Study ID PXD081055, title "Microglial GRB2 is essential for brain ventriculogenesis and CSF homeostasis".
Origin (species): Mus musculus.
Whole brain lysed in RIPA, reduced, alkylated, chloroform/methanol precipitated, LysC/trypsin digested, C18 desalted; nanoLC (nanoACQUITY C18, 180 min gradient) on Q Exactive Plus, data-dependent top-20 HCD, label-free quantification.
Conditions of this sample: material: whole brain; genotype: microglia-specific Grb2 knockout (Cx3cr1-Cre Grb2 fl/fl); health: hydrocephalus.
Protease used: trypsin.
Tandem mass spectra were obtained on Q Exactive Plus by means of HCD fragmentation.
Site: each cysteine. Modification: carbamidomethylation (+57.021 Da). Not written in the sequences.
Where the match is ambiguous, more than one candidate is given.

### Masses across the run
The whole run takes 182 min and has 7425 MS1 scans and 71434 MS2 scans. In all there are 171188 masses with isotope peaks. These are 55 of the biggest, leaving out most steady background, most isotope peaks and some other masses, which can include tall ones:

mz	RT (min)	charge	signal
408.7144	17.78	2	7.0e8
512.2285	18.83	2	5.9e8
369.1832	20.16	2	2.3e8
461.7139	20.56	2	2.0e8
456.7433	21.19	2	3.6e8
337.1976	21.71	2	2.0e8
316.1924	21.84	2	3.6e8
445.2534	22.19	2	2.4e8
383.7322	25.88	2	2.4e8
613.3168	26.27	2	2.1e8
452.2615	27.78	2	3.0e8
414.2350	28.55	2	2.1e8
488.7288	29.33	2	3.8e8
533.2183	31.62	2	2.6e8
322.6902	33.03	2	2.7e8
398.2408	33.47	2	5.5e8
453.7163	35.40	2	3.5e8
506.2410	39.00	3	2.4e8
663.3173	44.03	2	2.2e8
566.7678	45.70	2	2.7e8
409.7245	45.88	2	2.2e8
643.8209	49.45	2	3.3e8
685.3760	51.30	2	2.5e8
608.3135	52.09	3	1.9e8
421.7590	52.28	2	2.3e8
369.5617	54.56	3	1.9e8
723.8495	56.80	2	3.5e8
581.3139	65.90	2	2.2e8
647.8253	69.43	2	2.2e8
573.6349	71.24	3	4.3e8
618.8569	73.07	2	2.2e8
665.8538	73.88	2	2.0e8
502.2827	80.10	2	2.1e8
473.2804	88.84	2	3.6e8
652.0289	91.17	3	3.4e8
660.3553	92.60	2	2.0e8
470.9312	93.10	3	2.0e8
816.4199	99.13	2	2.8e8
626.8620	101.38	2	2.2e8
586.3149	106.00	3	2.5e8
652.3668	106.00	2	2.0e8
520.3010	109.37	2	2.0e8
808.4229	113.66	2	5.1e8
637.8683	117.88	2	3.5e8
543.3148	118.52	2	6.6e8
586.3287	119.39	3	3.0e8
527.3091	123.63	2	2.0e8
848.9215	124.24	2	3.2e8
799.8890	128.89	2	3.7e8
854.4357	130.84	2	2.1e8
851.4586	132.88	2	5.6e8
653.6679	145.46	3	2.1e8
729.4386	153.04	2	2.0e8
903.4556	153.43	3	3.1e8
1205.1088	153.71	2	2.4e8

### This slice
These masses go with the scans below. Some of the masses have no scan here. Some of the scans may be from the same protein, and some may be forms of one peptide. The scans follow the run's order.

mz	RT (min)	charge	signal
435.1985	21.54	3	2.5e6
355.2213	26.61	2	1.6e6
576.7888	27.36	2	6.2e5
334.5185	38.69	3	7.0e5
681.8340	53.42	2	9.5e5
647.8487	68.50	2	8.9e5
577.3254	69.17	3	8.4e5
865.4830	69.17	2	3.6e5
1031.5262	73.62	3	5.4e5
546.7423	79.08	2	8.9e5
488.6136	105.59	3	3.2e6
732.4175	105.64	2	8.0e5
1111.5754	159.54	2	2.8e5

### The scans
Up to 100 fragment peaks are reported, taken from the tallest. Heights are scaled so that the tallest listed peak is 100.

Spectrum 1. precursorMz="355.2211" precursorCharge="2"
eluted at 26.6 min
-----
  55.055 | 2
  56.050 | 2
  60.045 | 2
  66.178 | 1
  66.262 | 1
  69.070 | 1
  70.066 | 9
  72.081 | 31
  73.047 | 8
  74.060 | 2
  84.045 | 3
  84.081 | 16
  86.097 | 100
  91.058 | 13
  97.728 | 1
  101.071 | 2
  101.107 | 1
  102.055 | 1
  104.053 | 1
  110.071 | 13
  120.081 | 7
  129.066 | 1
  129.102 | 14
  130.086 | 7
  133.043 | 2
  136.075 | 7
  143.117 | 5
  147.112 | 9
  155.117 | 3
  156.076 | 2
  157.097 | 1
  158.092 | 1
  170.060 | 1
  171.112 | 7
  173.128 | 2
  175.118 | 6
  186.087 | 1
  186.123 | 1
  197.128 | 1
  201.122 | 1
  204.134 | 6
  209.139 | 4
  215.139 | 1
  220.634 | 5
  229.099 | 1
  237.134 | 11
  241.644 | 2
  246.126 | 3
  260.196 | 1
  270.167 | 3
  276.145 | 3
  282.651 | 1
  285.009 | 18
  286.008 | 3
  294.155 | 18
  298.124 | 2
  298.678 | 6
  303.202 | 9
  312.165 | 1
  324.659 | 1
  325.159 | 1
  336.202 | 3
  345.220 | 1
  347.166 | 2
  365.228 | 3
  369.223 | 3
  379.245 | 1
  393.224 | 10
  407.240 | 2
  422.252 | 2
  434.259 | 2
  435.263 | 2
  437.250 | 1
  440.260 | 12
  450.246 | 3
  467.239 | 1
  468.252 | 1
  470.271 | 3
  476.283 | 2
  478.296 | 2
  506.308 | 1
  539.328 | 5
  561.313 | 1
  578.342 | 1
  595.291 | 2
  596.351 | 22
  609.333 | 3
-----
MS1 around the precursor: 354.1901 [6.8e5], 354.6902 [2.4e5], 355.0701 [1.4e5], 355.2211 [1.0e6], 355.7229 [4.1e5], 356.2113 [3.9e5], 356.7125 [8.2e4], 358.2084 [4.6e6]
Top hit: LGVHVGK [secure, 99%]
Ions assigned:
72.081: imm. V
84.081: imm. K-NH3
86.097: imm. L/I
101.107: imm. K
110.071: imm. H
129.102: y1-H2O
130.086: y1-NH3
143.117: a2
147.112: y1
157.097: internal-GV
171.112: b2
186.123: y2-H2O
204.134: y2
209.139: internal-VH-CO
220.634: y4^2
237.134: internal-VH
270.167: y5^2
294.155: internal-GVH
298.678: y6^2
303.202: y3
336.202: internal-VHV
379.245: a4
393.224: internal-GVHV
407.240: b4
422.252: y4-H2O
440.260: y4
506.308: b5
539.328: y5
596.351: y6

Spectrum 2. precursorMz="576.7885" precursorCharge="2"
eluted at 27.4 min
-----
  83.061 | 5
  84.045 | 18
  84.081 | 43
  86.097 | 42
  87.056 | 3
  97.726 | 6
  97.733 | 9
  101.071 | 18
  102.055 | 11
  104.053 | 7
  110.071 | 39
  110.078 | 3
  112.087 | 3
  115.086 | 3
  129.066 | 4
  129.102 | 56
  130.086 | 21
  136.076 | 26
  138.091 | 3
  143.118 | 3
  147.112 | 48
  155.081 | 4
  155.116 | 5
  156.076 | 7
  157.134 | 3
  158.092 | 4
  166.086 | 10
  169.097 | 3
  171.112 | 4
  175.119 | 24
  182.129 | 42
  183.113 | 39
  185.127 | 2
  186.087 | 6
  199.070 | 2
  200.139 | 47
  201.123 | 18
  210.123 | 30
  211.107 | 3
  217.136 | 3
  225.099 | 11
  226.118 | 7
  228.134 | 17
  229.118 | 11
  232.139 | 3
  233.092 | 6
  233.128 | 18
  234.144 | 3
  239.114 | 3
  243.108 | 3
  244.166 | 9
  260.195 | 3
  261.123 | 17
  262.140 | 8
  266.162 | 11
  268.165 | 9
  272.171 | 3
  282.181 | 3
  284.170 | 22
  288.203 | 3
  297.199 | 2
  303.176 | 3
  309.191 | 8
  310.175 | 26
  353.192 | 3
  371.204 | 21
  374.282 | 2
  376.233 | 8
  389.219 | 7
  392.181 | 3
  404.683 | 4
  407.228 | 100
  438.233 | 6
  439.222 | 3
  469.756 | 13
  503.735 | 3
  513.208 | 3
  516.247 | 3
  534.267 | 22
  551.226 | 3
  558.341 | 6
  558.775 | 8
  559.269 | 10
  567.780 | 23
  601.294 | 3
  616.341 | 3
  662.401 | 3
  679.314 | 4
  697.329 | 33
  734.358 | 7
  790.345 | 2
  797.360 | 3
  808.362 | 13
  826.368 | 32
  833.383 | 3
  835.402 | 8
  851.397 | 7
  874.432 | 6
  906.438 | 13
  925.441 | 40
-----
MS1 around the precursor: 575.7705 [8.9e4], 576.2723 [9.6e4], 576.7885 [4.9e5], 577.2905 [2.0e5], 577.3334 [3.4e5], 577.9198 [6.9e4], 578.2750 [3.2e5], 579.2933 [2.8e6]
Top hit: QVVEYYSHK [secure, 99%]
Ions assigned:
84.045: imm. E-H2O
84.081: imm. K-NH3
101.071: a1
102.055: imm. E
110.071: imm. H
129.102: y1-H2O
130.086: y1-NH3
136.076: imm. Y
147.112: y1
200.139: a2
201.123: internal-VE-CO
210.123: b2-H2O
211.107: b2-NH3
225.099: internal-SH
228.134: b2
229.118: internal-VE
266.162: y2-H2O
284.170: y2
309.191: b3-H2O
310.175: b3-NH3
353.192: y3-H2O
371.204: y3
392.181: internal-VEY
404.683: y6-H2O^2
438.233: b4-H2O
439.222: b4-NH3
503.735: b8^2
534.267: y4
551.226: internal-YYSH
567.780: prec-H2O^2
601.294: b5-H2O
679.314: y5-H2O
697.329: y5
808.362: y6-H2O
826.368: y6
851.397: b7-H2O
925.441: y7

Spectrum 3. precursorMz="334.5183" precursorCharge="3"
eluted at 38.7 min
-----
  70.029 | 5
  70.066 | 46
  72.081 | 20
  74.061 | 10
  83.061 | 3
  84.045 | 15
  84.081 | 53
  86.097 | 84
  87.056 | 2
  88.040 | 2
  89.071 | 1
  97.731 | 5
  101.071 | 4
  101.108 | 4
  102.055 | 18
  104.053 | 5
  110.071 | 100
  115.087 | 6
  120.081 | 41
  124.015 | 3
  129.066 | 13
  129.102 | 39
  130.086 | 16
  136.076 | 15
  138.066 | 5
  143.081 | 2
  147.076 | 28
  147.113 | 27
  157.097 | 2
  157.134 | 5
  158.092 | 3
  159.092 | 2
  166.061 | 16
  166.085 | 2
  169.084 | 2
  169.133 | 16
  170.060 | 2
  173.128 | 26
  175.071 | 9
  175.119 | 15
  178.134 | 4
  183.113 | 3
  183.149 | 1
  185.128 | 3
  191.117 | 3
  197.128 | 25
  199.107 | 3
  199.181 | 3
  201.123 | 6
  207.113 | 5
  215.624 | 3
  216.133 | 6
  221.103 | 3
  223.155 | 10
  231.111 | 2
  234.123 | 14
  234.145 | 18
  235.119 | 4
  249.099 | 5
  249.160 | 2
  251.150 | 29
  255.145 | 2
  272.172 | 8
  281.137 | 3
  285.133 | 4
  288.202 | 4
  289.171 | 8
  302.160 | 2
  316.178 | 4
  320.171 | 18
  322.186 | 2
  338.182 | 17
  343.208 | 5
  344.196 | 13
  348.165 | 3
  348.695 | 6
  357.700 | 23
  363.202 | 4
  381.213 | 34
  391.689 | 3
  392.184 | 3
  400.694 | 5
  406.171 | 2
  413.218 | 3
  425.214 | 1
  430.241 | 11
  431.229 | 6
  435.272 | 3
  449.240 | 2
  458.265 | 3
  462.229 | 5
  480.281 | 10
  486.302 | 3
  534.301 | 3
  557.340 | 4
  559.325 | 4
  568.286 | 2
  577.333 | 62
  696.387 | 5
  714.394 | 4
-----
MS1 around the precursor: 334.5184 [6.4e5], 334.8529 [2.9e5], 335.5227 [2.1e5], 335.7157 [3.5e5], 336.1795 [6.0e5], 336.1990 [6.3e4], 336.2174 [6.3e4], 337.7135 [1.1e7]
Top hit: SSLHPVFSK [secure, 99%]
Ions assigned:
70.066: imm. P
72.081: imm. V
74.061: y1^2
84.081: imm. K-NH3
86.097: imm. L/I
101.108: imm. K
110.071: imm. H
120.081: imm. F
129.102: y1-H2O
130.086: y1-NH3
147.076: a2
147.113: y1
169.133: internal-PV-CO
173.128: internal-SL-CO
175.071: b2
183.113: internal-SL-H2O
197.128: internal-PV
201.123: internal-SL
216.133: y2-H2O
223.155: internal-LH-CO
234.145: y2
235.119: internal-HP
251.150: internal-LH
289.171: y5^2
320.171: internal-SLH-H2O
338.182: internal-SLH
344.196: internal-PVF
348.695: y6-H2O^2
357.700: y6^2
363.202: y3-H2O
381.213: y3
425.214: b4
431.229: internal-PVFS
449.240: y8-NH3^2
480.281: y4
559.325: y5-H2O
577.333: y5
696.387: y6-H2O
714.394: y6

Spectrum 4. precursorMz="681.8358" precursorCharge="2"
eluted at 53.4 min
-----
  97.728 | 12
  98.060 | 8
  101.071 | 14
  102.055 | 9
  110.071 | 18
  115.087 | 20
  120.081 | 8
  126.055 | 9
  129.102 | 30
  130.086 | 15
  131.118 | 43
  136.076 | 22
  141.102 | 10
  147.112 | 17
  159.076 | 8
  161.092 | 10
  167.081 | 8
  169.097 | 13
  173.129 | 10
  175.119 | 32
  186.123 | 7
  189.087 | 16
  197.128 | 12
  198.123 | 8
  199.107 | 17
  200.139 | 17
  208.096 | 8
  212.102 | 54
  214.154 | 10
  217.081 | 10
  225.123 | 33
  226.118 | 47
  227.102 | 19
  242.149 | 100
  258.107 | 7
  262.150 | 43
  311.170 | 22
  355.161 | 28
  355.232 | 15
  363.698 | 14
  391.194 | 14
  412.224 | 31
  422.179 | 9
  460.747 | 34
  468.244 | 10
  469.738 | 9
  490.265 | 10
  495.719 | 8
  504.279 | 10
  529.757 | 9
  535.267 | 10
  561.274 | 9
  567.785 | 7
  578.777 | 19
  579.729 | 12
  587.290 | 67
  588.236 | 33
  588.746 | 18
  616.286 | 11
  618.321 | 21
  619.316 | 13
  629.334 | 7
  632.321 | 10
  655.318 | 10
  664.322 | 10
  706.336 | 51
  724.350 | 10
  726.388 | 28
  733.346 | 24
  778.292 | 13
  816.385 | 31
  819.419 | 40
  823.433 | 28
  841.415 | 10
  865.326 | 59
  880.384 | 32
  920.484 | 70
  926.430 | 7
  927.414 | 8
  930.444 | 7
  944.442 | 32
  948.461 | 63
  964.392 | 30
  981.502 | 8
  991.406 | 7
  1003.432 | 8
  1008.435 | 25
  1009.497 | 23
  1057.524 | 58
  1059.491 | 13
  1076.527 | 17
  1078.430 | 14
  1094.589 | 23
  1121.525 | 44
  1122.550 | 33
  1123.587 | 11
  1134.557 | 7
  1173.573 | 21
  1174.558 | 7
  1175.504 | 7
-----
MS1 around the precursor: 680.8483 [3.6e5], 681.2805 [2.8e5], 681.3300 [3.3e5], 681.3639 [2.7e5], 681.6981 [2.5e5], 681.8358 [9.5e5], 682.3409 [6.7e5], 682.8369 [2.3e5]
Top hit: LQLQM[+15.9949]DNLESR [secure, 99%]
Ions assigned:
101.071: imm. Q
102.055: imm. E
175.119: y1
214.154: a2
225.123: b2-NH3
242.149: b2
262.150: y2
355.232: b3
391.194: y3
495.719: y8-H2O^2
504.279: y4
616.286: y10-H2O^2
618.321: y5
733.346: y6
816.385: y7-CH4SO
880.384: y7
944.442: y8-CH4SO
991.406: y8-NH3
1008.435: y8
1057.524: y9-CH4SO
1121.525: y9

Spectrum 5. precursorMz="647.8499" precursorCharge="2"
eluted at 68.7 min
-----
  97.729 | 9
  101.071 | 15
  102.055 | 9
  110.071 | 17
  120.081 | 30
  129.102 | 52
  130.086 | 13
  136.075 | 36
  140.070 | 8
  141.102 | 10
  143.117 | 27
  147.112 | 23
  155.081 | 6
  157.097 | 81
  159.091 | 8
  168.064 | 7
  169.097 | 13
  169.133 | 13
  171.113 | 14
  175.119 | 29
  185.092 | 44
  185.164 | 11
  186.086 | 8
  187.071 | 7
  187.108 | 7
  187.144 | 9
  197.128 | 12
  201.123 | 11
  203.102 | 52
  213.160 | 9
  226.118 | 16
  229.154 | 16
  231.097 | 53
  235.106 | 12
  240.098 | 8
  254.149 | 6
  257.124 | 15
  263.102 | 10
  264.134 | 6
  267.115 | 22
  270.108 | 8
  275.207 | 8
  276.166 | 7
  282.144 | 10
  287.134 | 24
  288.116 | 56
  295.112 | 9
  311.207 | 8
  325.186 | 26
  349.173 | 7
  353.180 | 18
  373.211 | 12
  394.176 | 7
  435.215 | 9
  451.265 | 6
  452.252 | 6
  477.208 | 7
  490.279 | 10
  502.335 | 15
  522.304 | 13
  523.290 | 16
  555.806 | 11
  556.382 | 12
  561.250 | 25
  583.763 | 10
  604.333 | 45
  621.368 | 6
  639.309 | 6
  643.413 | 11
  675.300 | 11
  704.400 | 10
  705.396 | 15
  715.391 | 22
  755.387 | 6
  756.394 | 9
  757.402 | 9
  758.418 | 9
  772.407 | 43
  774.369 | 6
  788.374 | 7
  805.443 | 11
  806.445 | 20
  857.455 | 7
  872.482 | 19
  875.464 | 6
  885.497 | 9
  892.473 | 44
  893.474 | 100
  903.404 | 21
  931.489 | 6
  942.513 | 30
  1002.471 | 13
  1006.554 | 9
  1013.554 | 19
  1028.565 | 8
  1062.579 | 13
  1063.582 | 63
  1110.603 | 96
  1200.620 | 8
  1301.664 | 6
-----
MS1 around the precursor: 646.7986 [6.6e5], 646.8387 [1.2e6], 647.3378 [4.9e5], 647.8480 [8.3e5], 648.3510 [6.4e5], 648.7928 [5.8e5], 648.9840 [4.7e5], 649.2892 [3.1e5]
Top hit: SPPAGLGPQPAFR [secure, 99%]
Ions assigned:
101.071: imm. Q
120.081: imm. F
157.097: a2
175.119: y1
185.092: b2
226.118: internal-PAG
254.149: a3
264.134: b3-H2O
282.144: b3
325.186: a4
353.180: b4
490.279: y4
523.290: b6
555.806: y11^2
604.333: y12^2
715.391: y6
755.387: y7-NH3
772.407: y7
885.497: y8
942.513: y9
1013.554: y10
1110.603: y11

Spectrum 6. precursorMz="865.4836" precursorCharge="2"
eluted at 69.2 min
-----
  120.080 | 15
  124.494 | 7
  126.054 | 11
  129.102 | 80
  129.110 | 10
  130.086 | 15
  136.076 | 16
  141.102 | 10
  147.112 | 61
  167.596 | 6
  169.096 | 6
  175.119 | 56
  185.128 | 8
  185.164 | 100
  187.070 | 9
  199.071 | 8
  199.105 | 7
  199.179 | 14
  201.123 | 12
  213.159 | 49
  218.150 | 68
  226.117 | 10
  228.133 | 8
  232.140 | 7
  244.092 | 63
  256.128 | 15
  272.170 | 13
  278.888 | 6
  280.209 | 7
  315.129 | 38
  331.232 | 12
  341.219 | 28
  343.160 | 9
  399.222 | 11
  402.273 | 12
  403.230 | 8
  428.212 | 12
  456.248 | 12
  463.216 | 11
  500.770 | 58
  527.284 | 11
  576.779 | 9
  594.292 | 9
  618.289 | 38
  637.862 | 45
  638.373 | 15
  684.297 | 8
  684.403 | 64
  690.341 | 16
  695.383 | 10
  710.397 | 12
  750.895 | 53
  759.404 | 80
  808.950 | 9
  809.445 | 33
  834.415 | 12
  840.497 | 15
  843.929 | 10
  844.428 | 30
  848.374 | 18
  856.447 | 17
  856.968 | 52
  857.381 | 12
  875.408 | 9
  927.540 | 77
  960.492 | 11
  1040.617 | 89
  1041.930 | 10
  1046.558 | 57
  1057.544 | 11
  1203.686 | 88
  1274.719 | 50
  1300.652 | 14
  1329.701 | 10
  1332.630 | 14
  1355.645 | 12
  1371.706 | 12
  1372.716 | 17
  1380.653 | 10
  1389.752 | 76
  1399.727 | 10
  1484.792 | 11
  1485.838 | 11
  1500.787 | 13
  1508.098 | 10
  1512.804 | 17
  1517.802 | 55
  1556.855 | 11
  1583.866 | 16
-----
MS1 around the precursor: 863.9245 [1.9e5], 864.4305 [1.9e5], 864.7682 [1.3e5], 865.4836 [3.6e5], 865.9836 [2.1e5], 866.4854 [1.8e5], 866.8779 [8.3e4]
Top hit: LVQDAYLSRPGQALAK [secure, 99%]
Ions assigned:
129.102: y1-H2O
130.086: y1-NH3
136.076: imm. Y
147.112: y1
185.128: internal-AL
185.164: a2
187.070: internal-DA
201.123: y2-NH3
213.159: b2
218.150: y2
228.133: internal-VQ
244.092: internal-QD
315.129: internal-QDA
331.232: y3
341.219: b3
343.160: internal-VQD
402.273: y4
456.248: b4
463.216: internal-DAYL
527.284: b5
637.862: y12^2
684.403: y7
690.341: b6
695.383: y13^2
750.895: y14-NH3^2
759.404: y14^2
808.950: y15^2
840.497: y8
856.968: prec-NH3^2
927.540: y9
1040.617: y10
1046.558: b9
1203.686: y11
1274.719: y12
1372.716: y13-NH3
1389.752: y13
1399.727: b13
1500.787: y14-NH3
1512.804: b14
1517.802: y14
1583.866: b15

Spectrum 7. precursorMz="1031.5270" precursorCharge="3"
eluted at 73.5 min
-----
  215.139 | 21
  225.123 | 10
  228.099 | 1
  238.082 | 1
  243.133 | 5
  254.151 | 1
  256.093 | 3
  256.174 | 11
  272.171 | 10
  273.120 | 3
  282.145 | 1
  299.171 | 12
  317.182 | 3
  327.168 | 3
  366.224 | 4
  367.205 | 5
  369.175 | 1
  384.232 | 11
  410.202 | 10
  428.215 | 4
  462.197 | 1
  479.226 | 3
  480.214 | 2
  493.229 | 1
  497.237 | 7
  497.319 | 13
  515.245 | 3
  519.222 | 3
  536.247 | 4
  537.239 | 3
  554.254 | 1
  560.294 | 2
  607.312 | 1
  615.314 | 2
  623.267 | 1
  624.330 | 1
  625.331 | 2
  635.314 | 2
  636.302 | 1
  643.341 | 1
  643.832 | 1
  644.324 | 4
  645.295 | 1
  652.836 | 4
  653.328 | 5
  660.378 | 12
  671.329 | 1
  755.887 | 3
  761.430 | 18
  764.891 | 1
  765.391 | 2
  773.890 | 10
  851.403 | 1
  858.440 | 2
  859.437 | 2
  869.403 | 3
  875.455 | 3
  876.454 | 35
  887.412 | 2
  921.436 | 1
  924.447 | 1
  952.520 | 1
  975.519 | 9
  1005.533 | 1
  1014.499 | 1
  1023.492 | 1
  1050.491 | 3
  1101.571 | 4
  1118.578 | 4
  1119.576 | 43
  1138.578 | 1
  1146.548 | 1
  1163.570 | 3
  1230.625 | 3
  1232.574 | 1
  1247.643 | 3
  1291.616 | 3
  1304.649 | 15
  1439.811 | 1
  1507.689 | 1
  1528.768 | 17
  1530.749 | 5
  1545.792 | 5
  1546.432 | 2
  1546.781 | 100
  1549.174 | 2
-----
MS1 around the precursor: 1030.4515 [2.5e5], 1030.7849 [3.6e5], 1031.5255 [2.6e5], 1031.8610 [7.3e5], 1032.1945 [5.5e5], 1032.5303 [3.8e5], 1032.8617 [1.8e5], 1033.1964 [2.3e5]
Top hit: unknown

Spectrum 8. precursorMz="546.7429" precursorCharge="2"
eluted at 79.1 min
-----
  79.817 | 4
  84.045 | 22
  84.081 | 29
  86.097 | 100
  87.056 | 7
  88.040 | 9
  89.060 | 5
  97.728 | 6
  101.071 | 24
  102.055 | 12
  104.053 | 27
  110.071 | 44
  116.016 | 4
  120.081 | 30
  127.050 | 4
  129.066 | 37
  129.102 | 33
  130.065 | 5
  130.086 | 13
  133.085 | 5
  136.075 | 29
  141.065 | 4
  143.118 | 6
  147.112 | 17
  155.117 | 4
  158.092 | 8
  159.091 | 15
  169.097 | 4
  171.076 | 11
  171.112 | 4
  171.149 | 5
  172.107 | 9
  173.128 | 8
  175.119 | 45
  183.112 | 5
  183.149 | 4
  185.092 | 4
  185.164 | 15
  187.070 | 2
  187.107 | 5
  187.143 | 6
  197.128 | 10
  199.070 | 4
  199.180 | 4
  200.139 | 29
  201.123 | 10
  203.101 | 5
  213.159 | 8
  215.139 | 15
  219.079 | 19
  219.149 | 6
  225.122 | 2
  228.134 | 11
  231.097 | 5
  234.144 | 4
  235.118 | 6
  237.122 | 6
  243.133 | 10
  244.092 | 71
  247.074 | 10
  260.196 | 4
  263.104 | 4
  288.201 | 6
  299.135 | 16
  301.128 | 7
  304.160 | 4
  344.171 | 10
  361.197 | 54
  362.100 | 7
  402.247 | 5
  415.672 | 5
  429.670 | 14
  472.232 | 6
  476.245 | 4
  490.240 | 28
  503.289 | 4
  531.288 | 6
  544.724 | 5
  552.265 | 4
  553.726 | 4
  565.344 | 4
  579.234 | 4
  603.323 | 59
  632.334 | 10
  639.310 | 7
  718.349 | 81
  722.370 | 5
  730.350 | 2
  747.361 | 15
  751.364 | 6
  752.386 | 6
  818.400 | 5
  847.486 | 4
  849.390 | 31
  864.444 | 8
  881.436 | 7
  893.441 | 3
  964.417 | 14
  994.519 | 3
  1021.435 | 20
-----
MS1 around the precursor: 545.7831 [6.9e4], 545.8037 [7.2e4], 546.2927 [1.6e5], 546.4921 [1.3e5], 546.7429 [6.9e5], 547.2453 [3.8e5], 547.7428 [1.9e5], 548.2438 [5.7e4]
Top hit: AGDMDLEWR [secure, 99%]
Ions assigned:
84.045: imm. E-H2O
86.097: imm. L/I
88.040: imm. D
101.071: a2
102.055: imm. E
104.053: imm. M
129.066: b2
158.092: y1-NH3
159.091: imm. W
175.119: y1
215.139: internal-LE-CO
219.079: internal-DM-CO
225.122: internal-LE-H2O
243.133: internal-LE
244.092: b3
247.074: internal-DM
344.171: y2-NH3
361.197: y2
362.100: internal-DMD
472.232: y3-H2O
490.240: y3
603.323: y4
718.349: y5
849.390: y6
964.417: y7
1021.435: y8

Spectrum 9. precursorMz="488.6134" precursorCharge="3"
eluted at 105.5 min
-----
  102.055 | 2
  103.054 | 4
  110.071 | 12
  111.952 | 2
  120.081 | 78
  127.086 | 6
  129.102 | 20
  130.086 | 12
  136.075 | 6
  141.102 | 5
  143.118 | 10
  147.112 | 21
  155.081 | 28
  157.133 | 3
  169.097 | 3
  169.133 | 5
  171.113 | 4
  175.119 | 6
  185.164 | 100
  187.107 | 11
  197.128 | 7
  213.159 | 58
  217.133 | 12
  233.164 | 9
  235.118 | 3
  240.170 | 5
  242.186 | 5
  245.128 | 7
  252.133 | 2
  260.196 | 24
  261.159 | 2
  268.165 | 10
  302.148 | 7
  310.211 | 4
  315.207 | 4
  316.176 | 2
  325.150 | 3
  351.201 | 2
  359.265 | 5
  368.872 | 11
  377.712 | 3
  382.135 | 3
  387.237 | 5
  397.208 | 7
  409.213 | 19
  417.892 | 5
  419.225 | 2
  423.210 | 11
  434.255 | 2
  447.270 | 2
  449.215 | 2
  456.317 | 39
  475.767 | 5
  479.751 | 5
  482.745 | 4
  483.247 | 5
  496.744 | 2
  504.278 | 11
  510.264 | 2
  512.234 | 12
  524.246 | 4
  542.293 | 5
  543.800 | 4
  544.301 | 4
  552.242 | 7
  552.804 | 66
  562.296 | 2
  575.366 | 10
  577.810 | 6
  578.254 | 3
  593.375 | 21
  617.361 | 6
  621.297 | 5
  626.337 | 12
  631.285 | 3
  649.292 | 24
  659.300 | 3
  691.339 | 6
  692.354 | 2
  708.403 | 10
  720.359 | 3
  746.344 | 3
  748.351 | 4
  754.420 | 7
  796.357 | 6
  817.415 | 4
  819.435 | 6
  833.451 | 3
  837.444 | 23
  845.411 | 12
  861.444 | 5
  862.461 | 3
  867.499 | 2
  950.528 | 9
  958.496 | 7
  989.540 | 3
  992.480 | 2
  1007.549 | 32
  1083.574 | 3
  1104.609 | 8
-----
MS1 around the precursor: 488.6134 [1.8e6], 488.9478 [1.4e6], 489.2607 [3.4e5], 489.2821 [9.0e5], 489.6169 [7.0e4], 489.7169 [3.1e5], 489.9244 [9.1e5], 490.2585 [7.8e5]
Top hit: VLFPGIEDHPVLK [secure, 99%]
Ions assigned:
102.055: imm. E
110.071: imm. H
120.081: imm. F
127.086: internal-PG-CO
129.102: y1-H2O
130.086: y1-NH3
143.118: internal-GI-CO
147.112: y1
155.081: internal-PG
169.133: internal-PV-CO
171.113: internal-GI
185.164: a2
197.128: internal-PV
213.159: b2
217.133: internal-FP-CO
233.164: internal-LF-CO
235.118: internal-HP
242.186: y2-H2O
245.128: internal-FP
260.196: y2
261.159: internal-LF
268.165: internal-PGI
302.148: internal-FPG
310.211: internal-PVL
359.265: y3
368.872: y10^3
382.135: internal-EDH
397.208: internal-PGIE
417.892: y11^3
419.225: y7^2
447.270: internal-HPVL
449.215: internal-DHPV
456.317: y4
475.767: y8^2
504.278: y9^2
512.234: internal-PGIED
543.800: y10-H2O^2
544.301: y10-H2O^2+i
552.804: y10^2
593.375: y5
626.337: y11^2
649.292: internal-PGIEDH
708.403: y6
819.435: y7-H2O
837.444: y7
950.528: y8
989.540: y9-H2O
1007.549: y9
1104.609: y10
Probably mixed in: DVPASELHELLSR/3 at m/z 489.26, with y1 175.119, y5 617.361, y6 754.420, y7 867.499, y9 1083.574

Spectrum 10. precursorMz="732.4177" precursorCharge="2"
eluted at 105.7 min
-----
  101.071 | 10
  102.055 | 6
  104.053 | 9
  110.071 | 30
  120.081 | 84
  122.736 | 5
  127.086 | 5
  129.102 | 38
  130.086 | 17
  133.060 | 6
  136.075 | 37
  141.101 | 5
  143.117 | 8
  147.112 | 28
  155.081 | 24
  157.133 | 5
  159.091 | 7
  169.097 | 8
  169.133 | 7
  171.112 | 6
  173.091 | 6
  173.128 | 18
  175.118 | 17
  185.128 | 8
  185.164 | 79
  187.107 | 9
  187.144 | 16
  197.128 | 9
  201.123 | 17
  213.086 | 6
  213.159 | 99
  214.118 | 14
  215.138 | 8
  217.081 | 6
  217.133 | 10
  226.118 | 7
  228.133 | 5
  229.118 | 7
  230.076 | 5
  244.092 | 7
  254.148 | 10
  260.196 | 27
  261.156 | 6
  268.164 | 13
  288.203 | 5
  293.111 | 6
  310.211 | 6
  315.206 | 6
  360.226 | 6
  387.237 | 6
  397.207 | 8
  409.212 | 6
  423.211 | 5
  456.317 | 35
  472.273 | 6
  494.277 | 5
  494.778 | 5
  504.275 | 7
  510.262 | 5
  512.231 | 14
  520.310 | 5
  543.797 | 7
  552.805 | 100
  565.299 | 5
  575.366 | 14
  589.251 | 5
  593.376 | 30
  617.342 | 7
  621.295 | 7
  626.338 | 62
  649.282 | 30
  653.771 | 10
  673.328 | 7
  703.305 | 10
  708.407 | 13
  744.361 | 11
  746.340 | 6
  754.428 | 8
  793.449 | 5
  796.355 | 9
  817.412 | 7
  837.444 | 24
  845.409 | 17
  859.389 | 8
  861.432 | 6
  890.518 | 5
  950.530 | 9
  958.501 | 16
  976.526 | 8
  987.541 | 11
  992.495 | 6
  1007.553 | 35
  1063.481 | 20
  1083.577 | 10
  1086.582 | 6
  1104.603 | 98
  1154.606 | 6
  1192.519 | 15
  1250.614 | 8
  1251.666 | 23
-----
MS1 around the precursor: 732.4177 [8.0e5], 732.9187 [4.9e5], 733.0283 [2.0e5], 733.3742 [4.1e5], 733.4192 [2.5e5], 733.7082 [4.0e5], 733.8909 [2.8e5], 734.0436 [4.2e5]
Same neutral mass as scan 9, at another charge and at about the same time. The peaks in common include that scan's y6, y7, y8, y9, y9^2, y10, y10^2 and y11^2.
Top hit: VLFPGIEDHPVLK [secure, 99%]
Ions assigned:
102.055: imm. E
110.071: imm. H
120.081: imm. F
127.086: internal-PG-CO
129.102: y1-H2O
130.086: y1-NH3
143.117: internal-GI-CO
147.112: y1
155.081: internal-PG
169.133: internal-PV-CO
171.112: internal-GI
185.164: a2
197.128: internal-PV
213.159: b2
260.196: y2
261.156: internal-LF
268.164: internal-PGI
310.211: internal-PVL
360.226: b3
397.207: internal-PGIE
456.317: y4
504.275: y9^2
512.231: internal-PGIED
543.797: y10-H2O^2
552.805: y10^2
593.376: y5
626.338: y11^2
708.407: y6
837.444: y7
950.530: y8
1007.553: y9
1086.582: y10-H2O
1104.603: y10
1251.666: y11

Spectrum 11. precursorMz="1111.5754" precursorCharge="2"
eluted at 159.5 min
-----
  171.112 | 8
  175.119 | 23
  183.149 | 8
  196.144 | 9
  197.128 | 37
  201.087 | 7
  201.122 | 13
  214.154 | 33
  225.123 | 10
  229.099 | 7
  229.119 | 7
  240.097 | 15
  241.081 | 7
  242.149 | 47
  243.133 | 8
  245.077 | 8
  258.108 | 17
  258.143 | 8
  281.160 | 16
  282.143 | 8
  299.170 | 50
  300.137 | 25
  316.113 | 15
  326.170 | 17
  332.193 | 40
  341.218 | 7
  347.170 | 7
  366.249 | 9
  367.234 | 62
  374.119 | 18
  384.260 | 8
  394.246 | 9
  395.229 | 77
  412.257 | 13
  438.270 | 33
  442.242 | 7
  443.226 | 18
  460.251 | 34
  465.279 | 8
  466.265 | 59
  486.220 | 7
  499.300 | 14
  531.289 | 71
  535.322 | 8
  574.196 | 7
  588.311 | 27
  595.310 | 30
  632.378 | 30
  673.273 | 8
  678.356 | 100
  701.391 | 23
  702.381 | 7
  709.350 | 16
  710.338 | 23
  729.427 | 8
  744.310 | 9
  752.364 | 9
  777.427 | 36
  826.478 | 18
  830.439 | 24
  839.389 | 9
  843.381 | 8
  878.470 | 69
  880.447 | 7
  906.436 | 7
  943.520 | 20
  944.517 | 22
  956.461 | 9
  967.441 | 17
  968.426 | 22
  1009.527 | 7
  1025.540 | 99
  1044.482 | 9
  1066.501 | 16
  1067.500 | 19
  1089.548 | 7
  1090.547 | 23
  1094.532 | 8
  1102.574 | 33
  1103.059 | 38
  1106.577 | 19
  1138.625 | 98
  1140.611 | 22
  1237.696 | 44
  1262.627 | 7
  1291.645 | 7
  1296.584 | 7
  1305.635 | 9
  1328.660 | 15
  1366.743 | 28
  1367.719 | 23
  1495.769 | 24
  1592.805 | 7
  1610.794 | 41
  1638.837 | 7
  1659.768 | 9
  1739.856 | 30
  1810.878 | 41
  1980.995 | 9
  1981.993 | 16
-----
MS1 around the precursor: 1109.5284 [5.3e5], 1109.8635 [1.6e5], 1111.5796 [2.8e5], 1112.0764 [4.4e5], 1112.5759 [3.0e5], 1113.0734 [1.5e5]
Top hit: QLGLAEDEEVLFTVFAQGQK [secure, 99%]
Ions assigned:
171.112: internal-LG
201.087: internal-AE
201.122: internal-TV
214.154: a2
225.123: b2-NH3
229.119: internal-EV
242.149: b2
245.077: internal-ED
258.143: y2-NH3
281.160: b3-H2O
282.143: b3-NH3
299.170: b3
316.113: internal-AED
332.193: y3
347.170: internal-FAQ
374.119: internal-EDE
384.260: a4
394.246: b4-H2O
395.229: b4-NH3
412.257: b4
442.242: y4-H2O
443.226: y4-NH3
460.251: y4
465.279: b5-H2O
466.265: b5-NH3
531.289: y5
595.310: b6-NH3
678.356: y6
709.350: b7-H2O
710.338: b7-NH3
777.427: y7
839.389: b8-NH3
878.470: y8
967.441: b9-H2O
968.426: b9-NH3
1025.540: y9
1066.501: b10-H2O
1067.500: b10-NH3
1102.574: prec-H2O^2
1103.059: prec-NH3^2
1138.625: y10
1237.696: y11
1366.743: y12
1495.769: y13
1592.805: y14-H2O
1610.794: y14
1739.856: y15
1810.878: y16
1980.995: y18
1981.993: y18+i

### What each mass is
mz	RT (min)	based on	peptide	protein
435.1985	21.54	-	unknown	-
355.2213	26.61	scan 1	LGVHVGK	Plxna1
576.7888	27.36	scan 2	QVVEYYSHK	Cpne7
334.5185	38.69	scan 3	SSLHPVFSK	Cpne7
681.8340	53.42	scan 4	LQLQM[+15.9949]DNLESR	Plxna1 (or a close relative)
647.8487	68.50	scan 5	SPPAGLGPQPAFR	Plxna1
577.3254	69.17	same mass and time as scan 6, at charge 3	LVQDAYLSRPGQALAK	Plxna1
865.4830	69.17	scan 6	LVQDAYLSRPGQALAK	Plxna1
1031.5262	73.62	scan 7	unknown	-
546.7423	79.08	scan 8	AGDMDLEWR	Plxna1
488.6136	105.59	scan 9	VLFPGIEDHPVLK	Plxna1
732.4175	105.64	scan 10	VLFPGIEDHPVLK	Plxna1
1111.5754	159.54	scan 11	QLGLAEDEEVLFTVFAQGQK	Plxna1

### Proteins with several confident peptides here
- Scans 1, 4, 5, 6, 8, 9, 10 and 11: 7 peptides of Plexin-A1 (Plxna1, P70206). These scans cover residues 28-40, 309-344, 896-902, 1279-1289, 1329-1341 and 1549-1557 of its 1894 residues. 1 of the peptides could also come from a close relative.
- Scans 2 and 3: 2 peptides of Copine-7 (Cpne7, Q0VE82). These scans cover residues 65-73 and 529-537 of its 557 residues.